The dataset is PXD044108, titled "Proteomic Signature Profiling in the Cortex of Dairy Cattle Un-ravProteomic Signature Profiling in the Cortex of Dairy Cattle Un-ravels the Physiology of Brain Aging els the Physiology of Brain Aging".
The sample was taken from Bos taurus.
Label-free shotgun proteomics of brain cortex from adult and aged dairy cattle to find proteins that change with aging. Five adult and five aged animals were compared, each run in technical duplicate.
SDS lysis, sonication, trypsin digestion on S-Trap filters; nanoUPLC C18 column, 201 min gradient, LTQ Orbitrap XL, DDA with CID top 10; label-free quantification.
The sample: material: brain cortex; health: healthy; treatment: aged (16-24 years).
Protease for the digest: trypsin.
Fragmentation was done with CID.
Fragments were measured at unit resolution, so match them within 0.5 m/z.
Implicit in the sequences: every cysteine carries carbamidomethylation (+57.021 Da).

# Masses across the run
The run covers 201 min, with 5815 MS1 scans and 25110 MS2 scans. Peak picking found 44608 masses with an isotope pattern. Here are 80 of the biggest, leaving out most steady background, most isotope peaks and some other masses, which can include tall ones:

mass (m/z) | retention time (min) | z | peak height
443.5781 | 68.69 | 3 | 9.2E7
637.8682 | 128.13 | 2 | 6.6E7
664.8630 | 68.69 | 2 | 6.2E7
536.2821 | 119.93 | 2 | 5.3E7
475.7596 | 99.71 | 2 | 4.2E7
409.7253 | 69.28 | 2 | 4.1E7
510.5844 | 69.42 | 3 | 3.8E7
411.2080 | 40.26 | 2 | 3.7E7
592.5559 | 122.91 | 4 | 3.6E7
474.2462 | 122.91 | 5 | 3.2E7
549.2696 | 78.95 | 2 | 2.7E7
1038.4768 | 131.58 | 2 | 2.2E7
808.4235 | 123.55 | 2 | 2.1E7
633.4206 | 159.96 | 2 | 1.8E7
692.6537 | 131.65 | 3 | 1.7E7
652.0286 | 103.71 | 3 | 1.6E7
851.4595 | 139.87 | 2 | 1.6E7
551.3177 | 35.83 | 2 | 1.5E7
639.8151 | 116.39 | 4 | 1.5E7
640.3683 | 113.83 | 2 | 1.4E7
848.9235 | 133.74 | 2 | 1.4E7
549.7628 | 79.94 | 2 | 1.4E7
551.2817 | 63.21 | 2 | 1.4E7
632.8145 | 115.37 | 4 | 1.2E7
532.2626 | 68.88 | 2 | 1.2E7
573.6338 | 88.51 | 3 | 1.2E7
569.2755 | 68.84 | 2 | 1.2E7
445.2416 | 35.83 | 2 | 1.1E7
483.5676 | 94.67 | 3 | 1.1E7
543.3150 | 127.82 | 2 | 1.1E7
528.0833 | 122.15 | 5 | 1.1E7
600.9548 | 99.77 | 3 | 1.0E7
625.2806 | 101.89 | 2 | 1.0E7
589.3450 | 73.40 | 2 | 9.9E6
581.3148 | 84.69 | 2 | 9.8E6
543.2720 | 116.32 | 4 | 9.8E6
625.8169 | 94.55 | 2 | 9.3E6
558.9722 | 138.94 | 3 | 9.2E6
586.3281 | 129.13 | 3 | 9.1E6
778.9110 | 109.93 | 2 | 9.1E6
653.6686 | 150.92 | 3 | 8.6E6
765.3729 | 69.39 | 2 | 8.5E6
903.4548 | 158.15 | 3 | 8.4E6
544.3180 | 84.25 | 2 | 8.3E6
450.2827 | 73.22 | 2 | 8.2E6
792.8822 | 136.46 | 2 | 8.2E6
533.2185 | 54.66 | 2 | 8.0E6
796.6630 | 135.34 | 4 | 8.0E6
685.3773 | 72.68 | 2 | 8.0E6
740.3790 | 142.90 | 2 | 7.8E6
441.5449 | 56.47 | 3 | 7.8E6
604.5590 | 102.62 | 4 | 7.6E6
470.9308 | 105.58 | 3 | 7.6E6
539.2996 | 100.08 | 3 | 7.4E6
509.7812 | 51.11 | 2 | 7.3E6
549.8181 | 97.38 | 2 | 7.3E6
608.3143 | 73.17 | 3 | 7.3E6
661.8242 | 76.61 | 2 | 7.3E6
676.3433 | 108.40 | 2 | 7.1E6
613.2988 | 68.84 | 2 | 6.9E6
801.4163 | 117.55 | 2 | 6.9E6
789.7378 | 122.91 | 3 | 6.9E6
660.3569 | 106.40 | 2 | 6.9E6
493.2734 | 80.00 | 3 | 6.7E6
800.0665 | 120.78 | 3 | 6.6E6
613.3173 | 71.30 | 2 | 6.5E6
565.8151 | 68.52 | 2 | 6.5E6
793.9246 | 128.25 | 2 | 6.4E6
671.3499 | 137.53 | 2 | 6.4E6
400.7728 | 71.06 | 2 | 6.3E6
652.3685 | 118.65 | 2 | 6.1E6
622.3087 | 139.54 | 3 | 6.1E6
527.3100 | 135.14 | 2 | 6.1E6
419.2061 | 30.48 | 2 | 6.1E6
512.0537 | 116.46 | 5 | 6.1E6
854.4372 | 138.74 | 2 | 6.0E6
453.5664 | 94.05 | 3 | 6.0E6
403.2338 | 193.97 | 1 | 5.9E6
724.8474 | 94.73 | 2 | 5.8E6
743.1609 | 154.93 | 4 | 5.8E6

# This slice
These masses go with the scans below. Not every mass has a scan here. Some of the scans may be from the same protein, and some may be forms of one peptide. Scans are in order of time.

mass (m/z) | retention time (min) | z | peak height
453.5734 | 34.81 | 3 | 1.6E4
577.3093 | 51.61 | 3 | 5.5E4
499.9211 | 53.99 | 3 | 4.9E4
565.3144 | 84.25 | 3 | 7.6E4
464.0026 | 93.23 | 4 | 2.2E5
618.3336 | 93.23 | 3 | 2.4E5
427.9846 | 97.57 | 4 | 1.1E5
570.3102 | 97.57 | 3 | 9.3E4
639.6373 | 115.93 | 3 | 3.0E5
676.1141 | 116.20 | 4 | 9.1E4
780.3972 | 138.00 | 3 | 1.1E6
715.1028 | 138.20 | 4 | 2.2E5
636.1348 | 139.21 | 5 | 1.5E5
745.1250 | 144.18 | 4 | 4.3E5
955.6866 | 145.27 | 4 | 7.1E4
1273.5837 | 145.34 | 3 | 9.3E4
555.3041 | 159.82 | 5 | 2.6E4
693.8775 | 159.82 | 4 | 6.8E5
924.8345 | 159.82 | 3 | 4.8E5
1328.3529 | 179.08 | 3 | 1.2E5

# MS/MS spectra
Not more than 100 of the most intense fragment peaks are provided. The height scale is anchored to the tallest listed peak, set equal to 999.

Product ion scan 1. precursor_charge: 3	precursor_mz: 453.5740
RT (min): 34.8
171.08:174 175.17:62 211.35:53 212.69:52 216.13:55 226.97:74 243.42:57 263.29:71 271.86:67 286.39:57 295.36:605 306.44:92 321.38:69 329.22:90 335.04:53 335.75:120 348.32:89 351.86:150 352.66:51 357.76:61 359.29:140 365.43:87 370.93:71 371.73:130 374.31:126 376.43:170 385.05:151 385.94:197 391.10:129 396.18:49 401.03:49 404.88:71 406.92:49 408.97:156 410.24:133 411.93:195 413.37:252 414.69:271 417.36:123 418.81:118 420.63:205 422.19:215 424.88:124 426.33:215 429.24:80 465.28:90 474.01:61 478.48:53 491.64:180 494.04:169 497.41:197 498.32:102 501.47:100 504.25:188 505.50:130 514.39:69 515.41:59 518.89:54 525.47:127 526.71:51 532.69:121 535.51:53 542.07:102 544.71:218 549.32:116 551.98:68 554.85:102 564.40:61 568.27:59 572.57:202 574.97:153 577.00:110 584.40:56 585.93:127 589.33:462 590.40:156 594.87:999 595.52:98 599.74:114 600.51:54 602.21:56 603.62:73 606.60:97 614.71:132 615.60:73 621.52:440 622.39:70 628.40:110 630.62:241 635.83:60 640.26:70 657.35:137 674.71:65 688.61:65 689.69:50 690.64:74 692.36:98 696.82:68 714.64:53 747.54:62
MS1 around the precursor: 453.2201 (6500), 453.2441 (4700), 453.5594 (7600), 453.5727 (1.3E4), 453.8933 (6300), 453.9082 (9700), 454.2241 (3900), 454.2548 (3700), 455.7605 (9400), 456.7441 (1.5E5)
Assigned peaks: 175.17 -> y1 +R | 359.29 -> y3 +SP | 494.04 -> y9++ | 594.87 -> y11++ +TT | 630.62 -> y12++ +A | 171.08 -> b2 +VA | 465.28 -> b9++ | 621.52 -> y12-H2O++
Ranking:
* VATTEREAAASPR | very strong, 99%
From: MICOS complex subunit MIC25 (CHCHD6, Q32L35)

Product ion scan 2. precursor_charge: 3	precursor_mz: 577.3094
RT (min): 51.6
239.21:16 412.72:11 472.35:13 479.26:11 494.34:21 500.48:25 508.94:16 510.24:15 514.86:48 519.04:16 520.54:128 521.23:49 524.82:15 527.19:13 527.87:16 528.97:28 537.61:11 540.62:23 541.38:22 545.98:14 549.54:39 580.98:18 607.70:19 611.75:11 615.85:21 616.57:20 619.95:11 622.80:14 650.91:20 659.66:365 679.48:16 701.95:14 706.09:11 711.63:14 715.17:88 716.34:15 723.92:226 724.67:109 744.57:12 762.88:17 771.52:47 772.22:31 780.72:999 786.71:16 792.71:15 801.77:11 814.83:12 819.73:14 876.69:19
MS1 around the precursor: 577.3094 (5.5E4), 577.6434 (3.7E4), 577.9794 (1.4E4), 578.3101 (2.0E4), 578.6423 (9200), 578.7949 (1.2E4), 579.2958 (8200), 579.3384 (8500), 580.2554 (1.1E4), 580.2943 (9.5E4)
Assigned peaks: 615.85 -> y10++ | 659.66 -> y11++ +S | 723.92 -> y12++ +E | 780.72 -> y13++ +L | 500.48 -> b5 | 549.54 -> y9-H2O++ | 771.52 -> y13-H2O++ | 520.54 -> b10-H2O++ or y13+++ | 715.17 -> y12-H2O++ or y12-NH3++
Ranking:
* AVLESDEEQGQKLRK | strong, 90%
From: Secernin-1 (SCRN1, P83939)

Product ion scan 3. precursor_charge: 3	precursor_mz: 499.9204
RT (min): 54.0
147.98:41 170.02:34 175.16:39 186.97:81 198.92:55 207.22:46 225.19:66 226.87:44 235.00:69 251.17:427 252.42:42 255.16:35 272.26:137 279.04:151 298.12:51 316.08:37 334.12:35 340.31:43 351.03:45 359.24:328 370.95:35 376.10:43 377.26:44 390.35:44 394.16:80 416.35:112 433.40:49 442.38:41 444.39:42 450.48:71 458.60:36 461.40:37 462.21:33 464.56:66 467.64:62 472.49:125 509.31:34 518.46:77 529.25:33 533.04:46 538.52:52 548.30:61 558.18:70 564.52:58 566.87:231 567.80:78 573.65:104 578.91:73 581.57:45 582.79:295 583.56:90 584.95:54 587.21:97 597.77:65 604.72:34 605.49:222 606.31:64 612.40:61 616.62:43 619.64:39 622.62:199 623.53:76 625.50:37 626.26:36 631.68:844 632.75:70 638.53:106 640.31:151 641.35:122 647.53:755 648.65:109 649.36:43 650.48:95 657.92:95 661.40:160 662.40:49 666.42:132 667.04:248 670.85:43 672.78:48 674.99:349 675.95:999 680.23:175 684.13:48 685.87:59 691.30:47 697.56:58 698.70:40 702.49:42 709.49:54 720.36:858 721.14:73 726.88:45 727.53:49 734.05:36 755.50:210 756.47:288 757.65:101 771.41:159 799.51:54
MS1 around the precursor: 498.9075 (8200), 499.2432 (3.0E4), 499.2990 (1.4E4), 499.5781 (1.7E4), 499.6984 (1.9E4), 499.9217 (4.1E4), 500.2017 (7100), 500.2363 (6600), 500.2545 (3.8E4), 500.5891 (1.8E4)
Assigned peaks: 509.31 -> y4 | 272.26 -> b3 +SAI | 416.35 -> b8++ | 650.48 -> y6-NH3
Ranking:
* SAITEESIGTSKM[Oxidation]K | moderate, 80%
From: Thioredoxin domain containing 16 (TXNDC16, A0A3Q1M6P4), if the peptide is right

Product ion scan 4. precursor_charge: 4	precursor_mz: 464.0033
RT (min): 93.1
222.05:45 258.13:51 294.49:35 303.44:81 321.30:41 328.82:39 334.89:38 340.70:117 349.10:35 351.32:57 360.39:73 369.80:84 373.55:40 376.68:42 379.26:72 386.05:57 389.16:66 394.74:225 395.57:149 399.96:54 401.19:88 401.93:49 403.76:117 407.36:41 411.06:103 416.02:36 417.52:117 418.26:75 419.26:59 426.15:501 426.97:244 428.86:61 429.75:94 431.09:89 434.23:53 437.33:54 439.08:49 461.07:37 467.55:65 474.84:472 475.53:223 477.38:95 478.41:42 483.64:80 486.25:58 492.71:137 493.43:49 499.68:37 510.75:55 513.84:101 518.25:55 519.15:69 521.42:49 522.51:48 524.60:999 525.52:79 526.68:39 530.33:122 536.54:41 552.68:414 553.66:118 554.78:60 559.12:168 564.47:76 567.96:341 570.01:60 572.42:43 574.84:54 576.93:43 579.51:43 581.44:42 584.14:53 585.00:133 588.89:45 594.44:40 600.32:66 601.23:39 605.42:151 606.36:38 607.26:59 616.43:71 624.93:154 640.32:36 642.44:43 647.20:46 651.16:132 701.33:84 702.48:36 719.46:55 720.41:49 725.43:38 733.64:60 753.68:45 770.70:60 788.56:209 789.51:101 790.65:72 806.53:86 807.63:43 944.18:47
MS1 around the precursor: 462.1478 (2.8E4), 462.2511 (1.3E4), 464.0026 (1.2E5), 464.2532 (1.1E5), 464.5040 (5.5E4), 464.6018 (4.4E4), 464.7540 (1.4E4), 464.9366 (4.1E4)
Assigned peaks: 389.16 -> y3 +LEK | 518.25 -> y4 +E | 605.42 -> y5 +S | 303.44 -> y5++ | 719.46 -> y6 +N | 403.76 -> y7++ +S | 369.80 -> b6++ | 426.15 -> b7++ +I | 474.84 -> b8++ +P | 524.60 -> b9++ +V | 567.96 -> b10++ +S | 624.93 -> b11++ +N | 701.33 -> y6-H2O | 806.53 -> y7 or y14++ | 606.36 -> y5 13C | 702.48 -> y6-H2O 13C
Ranking:
* LKDHMLIPVSNSELEK | very strong, 99%
From: N(G),N(G)-dimethylarginine dimethylaminohydrolase 1 (DDAH1, P56965)

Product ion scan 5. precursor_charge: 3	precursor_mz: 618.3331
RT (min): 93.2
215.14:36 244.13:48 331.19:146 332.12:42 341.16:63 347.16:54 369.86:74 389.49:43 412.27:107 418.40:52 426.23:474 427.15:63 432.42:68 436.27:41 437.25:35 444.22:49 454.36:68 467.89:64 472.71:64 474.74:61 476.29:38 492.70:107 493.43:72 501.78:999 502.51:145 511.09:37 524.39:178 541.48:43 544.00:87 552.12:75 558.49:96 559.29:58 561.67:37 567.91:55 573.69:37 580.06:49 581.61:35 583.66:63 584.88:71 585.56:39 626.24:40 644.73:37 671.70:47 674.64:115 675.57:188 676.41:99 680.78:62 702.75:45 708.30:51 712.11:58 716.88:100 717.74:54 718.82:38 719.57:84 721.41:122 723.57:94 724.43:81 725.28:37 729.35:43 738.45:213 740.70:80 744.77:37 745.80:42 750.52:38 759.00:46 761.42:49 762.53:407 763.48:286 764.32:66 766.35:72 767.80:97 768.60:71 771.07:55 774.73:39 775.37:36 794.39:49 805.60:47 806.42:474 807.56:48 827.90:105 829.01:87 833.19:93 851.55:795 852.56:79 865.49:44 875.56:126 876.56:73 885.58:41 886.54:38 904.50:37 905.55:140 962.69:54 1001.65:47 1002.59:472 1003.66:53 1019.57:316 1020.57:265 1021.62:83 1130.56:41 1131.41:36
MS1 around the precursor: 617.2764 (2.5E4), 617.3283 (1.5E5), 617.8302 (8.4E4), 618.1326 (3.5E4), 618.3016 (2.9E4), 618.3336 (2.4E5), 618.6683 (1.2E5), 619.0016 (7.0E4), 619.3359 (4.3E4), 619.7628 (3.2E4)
The same neutral mass as scan 4, at another charge and at about the same time. Shared peaks include scan 4's b7++, b9++ and b10++.
Assigned peaks: 806.42 -> y7 | 905.55 -> y8 +V | 1002.59 -> y9 +P | 501.78 -> y9++ | 558.49 -> y10++ +I | 738.45 -> b6 | 851.55 -> b7 +I | 426.23 -> b7++ | 524.39 -> b9++ +PV | 567.91 -> b10++ +S | 476.29 -> b4-H2O | 721.41 -> b6-NH3 | 807.56 -> y7 13C | 852.56 -> b7 13C | 1003.66 -> y9 13C
Ranking:
* LKDHMLIPVSNSELEK | strong, 90%
From: N(G),N(G)-dimethylarginine dimethylaminohydrolase 1 (DDAH1, P56965)

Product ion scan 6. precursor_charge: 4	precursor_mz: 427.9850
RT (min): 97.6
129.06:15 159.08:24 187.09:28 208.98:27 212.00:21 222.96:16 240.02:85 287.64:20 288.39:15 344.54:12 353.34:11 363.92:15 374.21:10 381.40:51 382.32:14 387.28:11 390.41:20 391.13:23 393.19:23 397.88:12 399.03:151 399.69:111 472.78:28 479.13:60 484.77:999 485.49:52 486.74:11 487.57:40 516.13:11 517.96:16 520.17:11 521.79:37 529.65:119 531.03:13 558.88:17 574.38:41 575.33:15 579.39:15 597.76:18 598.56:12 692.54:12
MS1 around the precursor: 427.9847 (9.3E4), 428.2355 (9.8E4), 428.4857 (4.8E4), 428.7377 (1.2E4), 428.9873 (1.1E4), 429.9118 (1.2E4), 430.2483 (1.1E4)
Assigned peaks: 574.38 -> y5 | 472.78 -> y8++ +EQL | 529.65 -> y9++ +L | 484.77 -> y12+++ +WAH | 240.02 -> b2-H2O | 159.08 -> imm W | 575.33 -> y5 13C
Ranking:
* EQWAHLEQLSAIRK | very strong, 99%
From: Spectrin beta chain (SPTBN1, A0A3Q1MXU7)

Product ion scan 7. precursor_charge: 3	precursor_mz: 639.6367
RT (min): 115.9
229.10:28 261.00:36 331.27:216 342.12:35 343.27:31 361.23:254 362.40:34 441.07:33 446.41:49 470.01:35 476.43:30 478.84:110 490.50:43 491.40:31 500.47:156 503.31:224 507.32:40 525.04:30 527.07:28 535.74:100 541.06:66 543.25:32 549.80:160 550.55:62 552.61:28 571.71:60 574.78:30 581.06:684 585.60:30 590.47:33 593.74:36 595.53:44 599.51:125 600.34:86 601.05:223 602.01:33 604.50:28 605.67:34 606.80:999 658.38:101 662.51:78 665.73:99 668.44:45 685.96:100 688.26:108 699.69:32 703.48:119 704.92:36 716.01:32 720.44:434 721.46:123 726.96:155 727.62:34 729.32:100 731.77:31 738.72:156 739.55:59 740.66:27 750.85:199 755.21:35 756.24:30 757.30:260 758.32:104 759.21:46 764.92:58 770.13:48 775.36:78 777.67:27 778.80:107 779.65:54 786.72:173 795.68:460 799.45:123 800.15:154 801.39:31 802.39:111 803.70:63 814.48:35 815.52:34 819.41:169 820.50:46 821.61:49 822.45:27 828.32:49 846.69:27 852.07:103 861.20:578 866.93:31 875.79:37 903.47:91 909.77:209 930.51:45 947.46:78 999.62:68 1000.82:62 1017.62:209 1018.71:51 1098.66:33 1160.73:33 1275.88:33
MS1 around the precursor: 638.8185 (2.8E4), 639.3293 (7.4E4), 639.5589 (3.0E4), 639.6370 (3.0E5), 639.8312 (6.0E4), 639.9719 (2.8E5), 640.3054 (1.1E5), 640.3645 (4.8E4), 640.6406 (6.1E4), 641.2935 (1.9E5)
Assigned peaks: 361.23 -> y2 +WR | 720.44 -> y5 +TEE | 819.41 -> y6 +V | 478.84 -> y7++ +H | 507.32 -> y8++ +G | 581.06 -> y9++ +F | 688.26 -> y11++ +VD | 738.72 -> y12++ +T | 795.68 -> y13++ +N | 861.20 -> y14++ +M | 909.77 -> y15++ +P | 606.80 -> y15+++ | 543.25 -> b5 | 757.30 -> b7 +VD | 1098.66 -> b10 +FGH | 549.80 -> b10++ | 599.51 -> b11++ +V | 778.80 -> b14++ +TEE | 802.39 -> y6-NH3 | 852.07 -> y14-H2O++ | 729.32 -> y12-H2O++ or a7 | 362.40 -> y2 13C | 721.46 -> y5 13C | 758.32 -> b7 13C | 820.50 -> y6 13C
Ranking:
* VPMNTVDFGHVTEEWR | very strong, 99%
From: Synaptotagmin-1 (SYT1, P48018)

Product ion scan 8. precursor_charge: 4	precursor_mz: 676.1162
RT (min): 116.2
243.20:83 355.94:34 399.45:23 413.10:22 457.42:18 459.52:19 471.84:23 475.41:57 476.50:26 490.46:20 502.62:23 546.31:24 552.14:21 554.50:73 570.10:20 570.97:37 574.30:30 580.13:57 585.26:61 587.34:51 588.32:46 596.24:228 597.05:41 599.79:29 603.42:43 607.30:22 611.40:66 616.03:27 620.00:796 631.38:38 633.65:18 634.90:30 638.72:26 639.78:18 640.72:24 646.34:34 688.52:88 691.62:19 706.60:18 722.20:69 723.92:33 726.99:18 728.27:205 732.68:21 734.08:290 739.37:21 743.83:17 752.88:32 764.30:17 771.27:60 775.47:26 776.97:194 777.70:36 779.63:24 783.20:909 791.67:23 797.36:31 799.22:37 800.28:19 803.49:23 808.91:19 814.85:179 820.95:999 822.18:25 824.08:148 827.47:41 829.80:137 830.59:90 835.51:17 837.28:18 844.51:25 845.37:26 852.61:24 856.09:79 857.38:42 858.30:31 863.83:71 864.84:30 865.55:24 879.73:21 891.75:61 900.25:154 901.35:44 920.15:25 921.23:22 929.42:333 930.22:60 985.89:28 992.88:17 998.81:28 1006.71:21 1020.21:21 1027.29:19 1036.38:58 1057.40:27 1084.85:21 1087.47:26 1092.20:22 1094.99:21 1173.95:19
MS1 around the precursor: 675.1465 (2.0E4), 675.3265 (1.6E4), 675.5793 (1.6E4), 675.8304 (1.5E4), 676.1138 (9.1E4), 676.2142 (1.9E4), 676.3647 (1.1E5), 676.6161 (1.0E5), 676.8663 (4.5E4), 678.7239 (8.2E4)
Assigned peaks: 797.36 -> y8 | 596.24 -> y12++ | 688.52 -> y14++ +PS | 752.88 -> y15++ +E | 929.42 -> y18++ +PVR | 620.00 -> y18+++ | 734.08 -> y21+++ +QTL | 783.20 -> y22+++ +F | 243.20 -> b2 +IE | 631.38 -> b5 +IFQ | 845.37 -> b7 +TL | 776.97 -> y22-H2O+++ | 814.85 -> y23-H2O+++ or y23-NH3+++
Ranking:
* IEIFQTLPVREPSPPSIHGQPSSGK | strong, 90%

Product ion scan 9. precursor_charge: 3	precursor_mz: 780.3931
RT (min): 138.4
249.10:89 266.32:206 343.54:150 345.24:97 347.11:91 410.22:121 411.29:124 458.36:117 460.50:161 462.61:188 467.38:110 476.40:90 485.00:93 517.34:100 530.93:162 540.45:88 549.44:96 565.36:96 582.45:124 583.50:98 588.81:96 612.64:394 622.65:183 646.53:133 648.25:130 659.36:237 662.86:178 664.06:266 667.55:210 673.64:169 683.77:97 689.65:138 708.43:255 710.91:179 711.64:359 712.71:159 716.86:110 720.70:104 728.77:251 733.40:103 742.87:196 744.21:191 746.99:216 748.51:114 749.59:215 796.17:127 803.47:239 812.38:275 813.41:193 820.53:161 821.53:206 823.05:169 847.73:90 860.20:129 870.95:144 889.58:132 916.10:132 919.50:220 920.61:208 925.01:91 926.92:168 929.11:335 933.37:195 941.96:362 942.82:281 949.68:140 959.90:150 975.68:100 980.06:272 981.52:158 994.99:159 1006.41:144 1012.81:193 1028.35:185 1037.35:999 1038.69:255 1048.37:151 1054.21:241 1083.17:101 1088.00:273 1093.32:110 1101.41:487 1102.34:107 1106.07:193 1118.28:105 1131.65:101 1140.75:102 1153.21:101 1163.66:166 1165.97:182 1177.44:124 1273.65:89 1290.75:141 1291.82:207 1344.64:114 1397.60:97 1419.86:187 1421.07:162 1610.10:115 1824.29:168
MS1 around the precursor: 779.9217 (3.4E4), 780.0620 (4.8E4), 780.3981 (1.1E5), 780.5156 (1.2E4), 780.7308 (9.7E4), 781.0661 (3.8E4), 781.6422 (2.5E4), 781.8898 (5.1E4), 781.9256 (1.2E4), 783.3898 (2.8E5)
Assigned peaks: 476.40 -> y4 | 1291.82 -> y11 | 646.53 -> y11++ | 710.91 -> y12++ +E | 796.17 -> y14++ +AV | 860.20 -> y15++ +Q | 1037.35 -> y18++ +ILE | 1101.41 -> y19++ +Q | 266.32 -> b2 +HQ | 749.59 -> b6 | 820.53 -> b7 +A | 460.50 -> b8++ +V | 1163.66 -> b10 +ED | 582.45 -> b10++ | 664.06 -> b11++ +Y
Ranking:
* HQILEQAVEDYAETVHQ[Deamidated]LSK | moderate, 75%
From: Spectrin beta chain (SPTBN1, A0A3Q1MXU7), if the peptide is right

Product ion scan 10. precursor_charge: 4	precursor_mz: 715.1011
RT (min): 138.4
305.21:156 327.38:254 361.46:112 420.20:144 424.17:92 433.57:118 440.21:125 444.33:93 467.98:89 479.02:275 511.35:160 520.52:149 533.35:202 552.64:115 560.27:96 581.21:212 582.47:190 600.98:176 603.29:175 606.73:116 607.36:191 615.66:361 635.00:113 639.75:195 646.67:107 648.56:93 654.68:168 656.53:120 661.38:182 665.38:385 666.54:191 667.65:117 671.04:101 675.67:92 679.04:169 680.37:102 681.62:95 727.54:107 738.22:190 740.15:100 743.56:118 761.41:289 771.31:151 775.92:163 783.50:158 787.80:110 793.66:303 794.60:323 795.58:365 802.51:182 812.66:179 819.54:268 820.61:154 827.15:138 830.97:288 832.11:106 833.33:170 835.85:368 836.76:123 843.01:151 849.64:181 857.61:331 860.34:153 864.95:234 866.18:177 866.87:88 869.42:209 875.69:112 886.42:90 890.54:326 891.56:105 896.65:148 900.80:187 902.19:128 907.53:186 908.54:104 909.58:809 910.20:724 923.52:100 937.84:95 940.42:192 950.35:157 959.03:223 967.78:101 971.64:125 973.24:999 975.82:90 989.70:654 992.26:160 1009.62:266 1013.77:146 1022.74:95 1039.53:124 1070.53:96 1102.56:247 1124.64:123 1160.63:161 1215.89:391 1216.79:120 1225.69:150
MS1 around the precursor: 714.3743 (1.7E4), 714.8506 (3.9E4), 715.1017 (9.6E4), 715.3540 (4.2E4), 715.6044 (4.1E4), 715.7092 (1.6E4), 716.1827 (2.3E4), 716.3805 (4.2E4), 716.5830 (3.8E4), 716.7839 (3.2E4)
Assigned peaks: 819.54 -> y6 | 1160.63 -> y9 +FGH | 795.58 -> y13++ | 909.58 -> y15++ +PM | 959.03 -> y16++ +V | 793.66 -> y20+++ | 665.38 -> b6 | 940.42 -> b8 +FK | 1039.53 -> b9 +V | 520.52 -> b9++ | 615.66 -> b16+++ | 666.54 -> b6 13C | 820.61 -> y6 13C
Ranking:
* HDIIGEFKVPMNTVDFGHVTEEWR isolated at M+1 | moderate, 65%
* HDIIGEFKVPMN[Deamidated]TVDFGHVTEEWR | very weak, 20%
The extra dalton could be deamidation or an isotope peak.
From: Synaptotagmin-1 (SYT1, P48018)

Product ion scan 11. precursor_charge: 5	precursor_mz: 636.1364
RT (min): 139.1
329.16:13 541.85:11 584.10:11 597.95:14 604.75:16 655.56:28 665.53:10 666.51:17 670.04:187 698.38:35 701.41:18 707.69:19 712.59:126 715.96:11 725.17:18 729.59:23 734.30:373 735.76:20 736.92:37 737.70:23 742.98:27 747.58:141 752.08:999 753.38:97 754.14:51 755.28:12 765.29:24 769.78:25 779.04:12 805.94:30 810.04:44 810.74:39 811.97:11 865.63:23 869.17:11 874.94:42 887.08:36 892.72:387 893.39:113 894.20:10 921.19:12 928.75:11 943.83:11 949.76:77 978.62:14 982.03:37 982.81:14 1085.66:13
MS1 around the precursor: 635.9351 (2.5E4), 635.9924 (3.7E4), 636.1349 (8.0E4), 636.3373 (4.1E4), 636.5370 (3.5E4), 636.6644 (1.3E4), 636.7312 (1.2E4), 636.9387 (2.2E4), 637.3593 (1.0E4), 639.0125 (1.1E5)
Assigned peaks: 982.03 -> y17++ | 892.72 -> y23+++ | 874.94 -> y15-H2O++
Ranking:
* TAASGIPYHSEVPVSLKEAICEVALDYKK isolated at M+1 | weak, 55%
From: Spectrin beta chain (SPTBN1, A0A3Q1MXU7), if the peptide is right

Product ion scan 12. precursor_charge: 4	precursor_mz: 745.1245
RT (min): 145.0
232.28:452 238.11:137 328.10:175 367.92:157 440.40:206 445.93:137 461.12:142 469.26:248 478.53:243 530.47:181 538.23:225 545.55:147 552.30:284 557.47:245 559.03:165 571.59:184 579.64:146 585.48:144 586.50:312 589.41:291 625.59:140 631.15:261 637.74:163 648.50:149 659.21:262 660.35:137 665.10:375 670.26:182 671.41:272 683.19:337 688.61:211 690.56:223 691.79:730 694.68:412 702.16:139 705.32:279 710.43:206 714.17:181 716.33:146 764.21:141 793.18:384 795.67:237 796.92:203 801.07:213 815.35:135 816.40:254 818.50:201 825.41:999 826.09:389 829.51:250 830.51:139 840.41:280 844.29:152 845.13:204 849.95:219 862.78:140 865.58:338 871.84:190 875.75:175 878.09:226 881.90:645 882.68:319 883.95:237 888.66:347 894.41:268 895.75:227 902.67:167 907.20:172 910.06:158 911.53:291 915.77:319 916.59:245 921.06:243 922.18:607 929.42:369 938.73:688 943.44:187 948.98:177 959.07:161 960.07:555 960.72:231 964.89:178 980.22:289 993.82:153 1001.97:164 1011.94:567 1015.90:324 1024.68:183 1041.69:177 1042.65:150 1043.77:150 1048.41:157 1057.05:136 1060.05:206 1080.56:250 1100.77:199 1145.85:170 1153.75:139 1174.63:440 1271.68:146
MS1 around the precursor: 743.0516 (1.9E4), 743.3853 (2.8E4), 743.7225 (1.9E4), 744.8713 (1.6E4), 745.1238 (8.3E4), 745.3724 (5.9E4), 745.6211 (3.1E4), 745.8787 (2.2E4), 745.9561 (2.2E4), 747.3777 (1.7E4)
Assigned peaks: 232.28 -> y2 +GR | 589.41 -> y5 +ELD | 865.58 -> y7 +LY | 1174.63 -> y10 +DGH | 694.68 -> y12++ +NV | 825.41 -> y14++ +FN[Deamidated] | 881.90 -> y15++ +L | 938.73 -> y16++ +I | 1011.94 -> y17++ +F | 1080.56 -> y18++ +H | 922.18 -> y23+++ | 557.47 -> b5 | 671.41 -> b6 +N | 818.50 -> b7 +F | 478.53 -> b8++ +H | 665.10 -> b11++ +FIL | 902.67 -> b15++ | 960.07 -> b16++ +D | 1057.05 -> b18++ +GH | 440.40 -> b4-H2O
Ranking:
* VDDKVNFHFILFN[Deamidated]NVDGHLYELDGR | weak, 60%
* VDDKVNFHFILFNN[Deamidated]VDGHLYELDGR | very weak, 35%
The peaks do not settle the modification site.
From: Ubiquitin carboxyl-terminal hydrolase isozyme L1 (UCHL1, P23356)

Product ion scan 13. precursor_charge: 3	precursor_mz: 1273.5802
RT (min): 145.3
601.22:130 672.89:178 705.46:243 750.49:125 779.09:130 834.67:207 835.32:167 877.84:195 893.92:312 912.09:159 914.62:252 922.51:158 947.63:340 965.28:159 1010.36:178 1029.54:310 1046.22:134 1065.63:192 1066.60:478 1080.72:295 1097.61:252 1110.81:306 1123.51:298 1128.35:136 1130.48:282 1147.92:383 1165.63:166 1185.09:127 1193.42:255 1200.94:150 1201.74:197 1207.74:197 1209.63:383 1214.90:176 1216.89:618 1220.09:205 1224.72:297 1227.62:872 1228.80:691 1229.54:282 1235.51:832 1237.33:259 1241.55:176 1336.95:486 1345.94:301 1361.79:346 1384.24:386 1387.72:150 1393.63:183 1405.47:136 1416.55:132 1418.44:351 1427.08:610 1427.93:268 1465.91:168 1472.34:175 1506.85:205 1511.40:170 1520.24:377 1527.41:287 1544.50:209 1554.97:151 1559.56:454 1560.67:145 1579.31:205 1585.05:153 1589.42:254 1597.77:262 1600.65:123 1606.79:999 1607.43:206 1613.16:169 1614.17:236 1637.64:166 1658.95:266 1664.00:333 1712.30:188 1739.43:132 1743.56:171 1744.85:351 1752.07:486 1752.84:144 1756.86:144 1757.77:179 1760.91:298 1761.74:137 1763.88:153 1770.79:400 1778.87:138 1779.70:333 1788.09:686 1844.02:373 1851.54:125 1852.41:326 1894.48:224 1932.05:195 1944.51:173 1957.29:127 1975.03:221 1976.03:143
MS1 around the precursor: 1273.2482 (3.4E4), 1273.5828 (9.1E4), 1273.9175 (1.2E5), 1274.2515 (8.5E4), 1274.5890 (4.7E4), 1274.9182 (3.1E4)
Assigned peaks: 705.46 -> y6 | 834.67 -> y7 +E | 947.63 -> y8 +L | 1110.81 -> y9 +Y | 1241.55 -> y10 +M | 1658.95 -> y14 | 893.92 -> y15++ +Q | 1844.02 -> y16 +G | 1029.54 -> y18++ +TI | 1130.48 -> y20++ +SN | 1165.63 -> y21++ +A | 1345.94 -> y24++ +VCT | 1520.24 -> y27++ +GEY | 1613.16 -> y29++ +DA | 1664.00 -> y30++ +T | 1227.62 -> b11 | 1387.72 -> b12 +C | 1559.56 -> b14 +TA | 1760.91 -> b16 +SN | 1975.03 -> b18 +TI | 1080.72 -> b20++ +GQ | 1606.79 -> b29++ | 1788.09 -> b32++ +QYA | 1209.63 -> b11-H2O | 1778.87 -> b32-H2O++ | 922.51 -> y16++ or b17-H2O++ | 1427.08 -> y25++ or b26-H2O++ | 1228.80 -> b11 13C | 1560.67 -> b14 13C | 1761.74 -> b16 13C | 1976.03 -> b18 13C
Ranking:
* SIQYTDAGEYVCTASNTIGQDSQSMYLEVQYAPK isolated at M+1 | moderate, 80%
* SIQYTDAGEYVCTASN[Deamidated]TIGQDSQSMYLEVQYAPK | very weak, 5%
From: Neural cell adhesion molecule 1 (NCAM1, P31836)

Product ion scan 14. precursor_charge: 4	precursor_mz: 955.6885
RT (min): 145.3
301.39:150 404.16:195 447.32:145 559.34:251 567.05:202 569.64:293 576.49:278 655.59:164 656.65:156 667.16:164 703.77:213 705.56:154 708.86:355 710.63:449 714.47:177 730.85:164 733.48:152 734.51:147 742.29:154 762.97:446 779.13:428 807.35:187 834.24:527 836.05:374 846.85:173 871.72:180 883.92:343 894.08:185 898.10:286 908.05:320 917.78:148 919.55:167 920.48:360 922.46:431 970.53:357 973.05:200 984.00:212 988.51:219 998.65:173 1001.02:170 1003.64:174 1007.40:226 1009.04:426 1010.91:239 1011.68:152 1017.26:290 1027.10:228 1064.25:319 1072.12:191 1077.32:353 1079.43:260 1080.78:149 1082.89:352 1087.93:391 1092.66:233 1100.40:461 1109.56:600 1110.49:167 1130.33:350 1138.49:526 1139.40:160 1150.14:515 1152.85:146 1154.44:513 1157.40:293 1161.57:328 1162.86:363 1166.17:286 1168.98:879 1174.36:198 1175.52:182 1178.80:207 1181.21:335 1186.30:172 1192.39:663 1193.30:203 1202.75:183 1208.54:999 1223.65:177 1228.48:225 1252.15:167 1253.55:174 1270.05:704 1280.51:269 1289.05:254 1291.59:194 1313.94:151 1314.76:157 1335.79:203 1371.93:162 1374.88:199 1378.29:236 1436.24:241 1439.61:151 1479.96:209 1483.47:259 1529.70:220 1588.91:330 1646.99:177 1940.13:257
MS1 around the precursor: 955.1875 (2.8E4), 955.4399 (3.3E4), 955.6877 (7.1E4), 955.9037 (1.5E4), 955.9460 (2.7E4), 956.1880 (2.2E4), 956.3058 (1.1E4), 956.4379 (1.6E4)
Assigned peaks: 834.24 -> y7 | 922.46 -> y16++ | 1130.33 -> y20++ | 1166.17 -> y21++ +A | 779.13 -> b7 | 836.05 -> b8 +G | 988.51 -> b18++ | 1017.26 -> b19++ +G | 1080.78 -> b20++ +Q | 1138.49 -> b21++ +D | 1439.61 -> y12-NH3 | 1280.51 -> b24-H2O++
Ranking:
* SIQYTDAGEYVCTASN[Deamidated]TIGQDSQSMYLEVQYAPK isolated at M+1 | weak, 50%
* SIQ[Deamidated]YTDAGEYVCTASNTIGQDSQSMYLEVQYAPK isolated at M+1 | very weak, 20%
* SIQYTDAGEYVCTASNTIGQDSQSMYLEVQYAPK isolated at M+2 | very weak, 20%
The extra dalton could be deamidation or an isotope peak.
From: Neural cell adhesion molecule 1 (NCAM1, P31836)

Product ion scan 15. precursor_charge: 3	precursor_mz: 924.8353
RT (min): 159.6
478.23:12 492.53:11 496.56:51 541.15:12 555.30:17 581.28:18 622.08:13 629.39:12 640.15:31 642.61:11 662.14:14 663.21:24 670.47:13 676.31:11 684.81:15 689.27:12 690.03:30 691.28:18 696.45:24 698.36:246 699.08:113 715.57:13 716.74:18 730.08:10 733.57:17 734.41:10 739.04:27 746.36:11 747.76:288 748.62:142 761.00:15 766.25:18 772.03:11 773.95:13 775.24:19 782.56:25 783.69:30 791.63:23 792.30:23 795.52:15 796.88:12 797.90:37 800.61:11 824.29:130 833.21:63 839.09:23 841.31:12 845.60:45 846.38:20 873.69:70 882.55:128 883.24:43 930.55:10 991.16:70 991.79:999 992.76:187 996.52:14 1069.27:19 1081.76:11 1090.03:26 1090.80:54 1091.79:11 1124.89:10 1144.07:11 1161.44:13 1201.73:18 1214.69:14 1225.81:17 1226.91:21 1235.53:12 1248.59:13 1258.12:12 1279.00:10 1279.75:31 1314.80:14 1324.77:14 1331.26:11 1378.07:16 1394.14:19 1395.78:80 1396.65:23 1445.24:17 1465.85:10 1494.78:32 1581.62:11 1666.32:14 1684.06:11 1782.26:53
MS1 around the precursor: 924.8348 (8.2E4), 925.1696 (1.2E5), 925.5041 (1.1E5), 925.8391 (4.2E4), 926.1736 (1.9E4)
Assigned peaks: 696.45 -> y6 | 991.79 -> y9 +PVV | 496.56 -> y9++ | 1090.80 -> y10 +V | 640.15 -> y12++ +ST | 663.21 -> b12++ | 1395.78 -> b13 +A | 698.36 -> b13++ | 1494.78 -> b14 +V | 747.76 -> b14++ | 791.63 -> b15++ +S | 739.04 -> b14-H2O++ | 782.56 -> b15-H2O++ | 882.55 -> y24+++ or b17-H2O++ | 992.76 -> y9 13C | 1091.79 -> y10 13C | 1396.65 -> b13 13C
Ranking:
* GAEILADTFKDYAVSTVPVVDALHLK | very strong, 99%
From: N(G),N(G)-dimethylarginine dimethylaminohydrolase 1 (DDAH1, P56965)

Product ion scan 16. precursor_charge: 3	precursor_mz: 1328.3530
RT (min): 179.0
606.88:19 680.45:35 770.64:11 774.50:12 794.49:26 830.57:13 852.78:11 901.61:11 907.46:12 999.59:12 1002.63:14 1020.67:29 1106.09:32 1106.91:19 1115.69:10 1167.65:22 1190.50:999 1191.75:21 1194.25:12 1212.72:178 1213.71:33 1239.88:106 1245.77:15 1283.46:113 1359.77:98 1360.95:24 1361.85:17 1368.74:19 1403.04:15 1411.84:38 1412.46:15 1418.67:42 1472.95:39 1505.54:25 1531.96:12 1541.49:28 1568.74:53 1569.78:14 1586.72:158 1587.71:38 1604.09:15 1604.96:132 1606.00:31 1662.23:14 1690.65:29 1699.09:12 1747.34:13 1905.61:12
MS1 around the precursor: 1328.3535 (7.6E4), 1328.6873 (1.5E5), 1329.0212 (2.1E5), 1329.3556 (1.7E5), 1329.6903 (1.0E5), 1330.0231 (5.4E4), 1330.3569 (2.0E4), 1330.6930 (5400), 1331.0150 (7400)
Assigned peaks: 1212.72 -> y10 | 1359.77 -> y11 +F | 680.45 -> y11++ | 1472.95 -> y12 +L | 1106.09 -> y19++ | 1190.50 -> y21++ +PA | 1239.88 -> y22++ +V | 1283.46 -> y23++ +S | 1411.84 -> y26++ +SLG | 1690.65 -> y31++ | 1418.67 -> b13 | 1505.54 -> b14 +S | 1604.96 -> b15 +V | 1586.72 -> b15-H2O | 1213.71 -> y10 13C | 1360.95 -> y11 13C | 1587.71 -> b15-H2O 13C | 1606.00 -> b15 13C
Ranking:
* FEDVLGLEEESLGSVPAPACALLLLFPLTAQHENFR | very strong, 99%
From: a variant or close relative of Ubiquitin carboxyl-terminal hydrolase isozyme L1 (UCHL1, P23356)

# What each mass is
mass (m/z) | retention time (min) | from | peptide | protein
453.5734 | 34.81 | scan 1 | VATTEREAAASPR | CHCHD6
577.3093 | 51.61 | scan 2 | AVLESDEEQGQKLRK | SCRN1
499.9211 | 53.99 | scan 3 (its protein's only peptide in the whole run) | SAITEESIGTSKM[Oxidation]K (uncertain) | TXNDC16, if the peptide is right (rests on one peptide)
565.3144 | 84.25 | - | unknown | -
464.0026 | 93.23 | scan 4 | LKDHMLIPVSNSELEK | DDAH1
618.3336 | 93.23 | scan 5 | LKDHMLIPVSNSELEK | DDAH1
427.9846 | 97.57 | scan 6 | EQWAHLEQLSAIRK | SPTBN1
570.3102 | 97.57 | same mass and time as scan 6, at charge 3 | EQWAHLEQLSAIRK | SPTBN1
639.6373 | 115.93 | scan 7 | VPMNTVDFGHVTEEWR | SYT1
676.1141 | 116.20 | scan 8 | IEIFQTLPVREPSPPSIHGQPSSGK | -
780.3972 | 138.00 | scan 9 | HQILEQAVEDYAETVHQ[Deamidated]LSK (uncertain) | SPTBN1, if the peptide is right
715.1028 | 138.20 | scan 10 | HDIIGEFKVPMNTVDFGHVTEEWR isolated at M+1 (uncertain) | SYT1
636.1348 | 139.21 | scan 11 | TAASGIPYHSEVPVSLKEAICEVALDYKK isolated at M+1 (uncertain) | SPTBN1, if the peptide is right
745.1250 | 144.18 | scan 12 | VDDKVNFHFILFN[Deamidated]NVDGHLYELDGR (site uncertain) | UCHL1
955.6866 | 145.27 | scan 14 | SIQYTDAGEYVCTASN[Deamidated]TIGQDSQSMYLEVQYAPK isolated at M+1 (uncertain) | NCAM1
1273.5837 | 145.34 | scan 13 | SIQYTDAGEYVCTASNTIGQDSQSMYLEVQYAPK isolated at M+1 (modification uncertain) | NCAM1
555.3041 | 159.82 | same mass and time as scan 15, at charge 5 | GAEILADTFKDYAVSTVPVVDALHLK | DDAH1
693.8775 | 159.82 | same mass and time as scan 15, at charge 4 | GAEILADTFKDYAVSTVPVVDALHLK | DDAH1
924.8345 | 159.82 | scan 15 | GAEILADTFKDYAVSTVPVVDALHLK | DDAH1
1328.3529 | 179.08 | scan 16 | FEDVLGLEEESLGSVPAPACALLLLFPLTAQHENFR | a variant or close relative of UCHL1

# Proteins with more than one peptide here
- Scans 4, 5 and 15: 2 peptides of N(G),N(G)-dimethylarginine dimethylaminohydrolase 1 (DDAH1, P56965). These scans cover residues 150-175 and 252-267 of its 285 residues.
- Scans 7 and 10: 2 peptides of Synaptotagmin-1 (SYT1, P48018). These scans cover residues 238-261 of its 422 residues.
- Scans 12 and 16: 2 peptides of Ubiquitin carboxyl-terminal hydrolase isozyme L1 (UCHL1, P23356) or of its close relatives.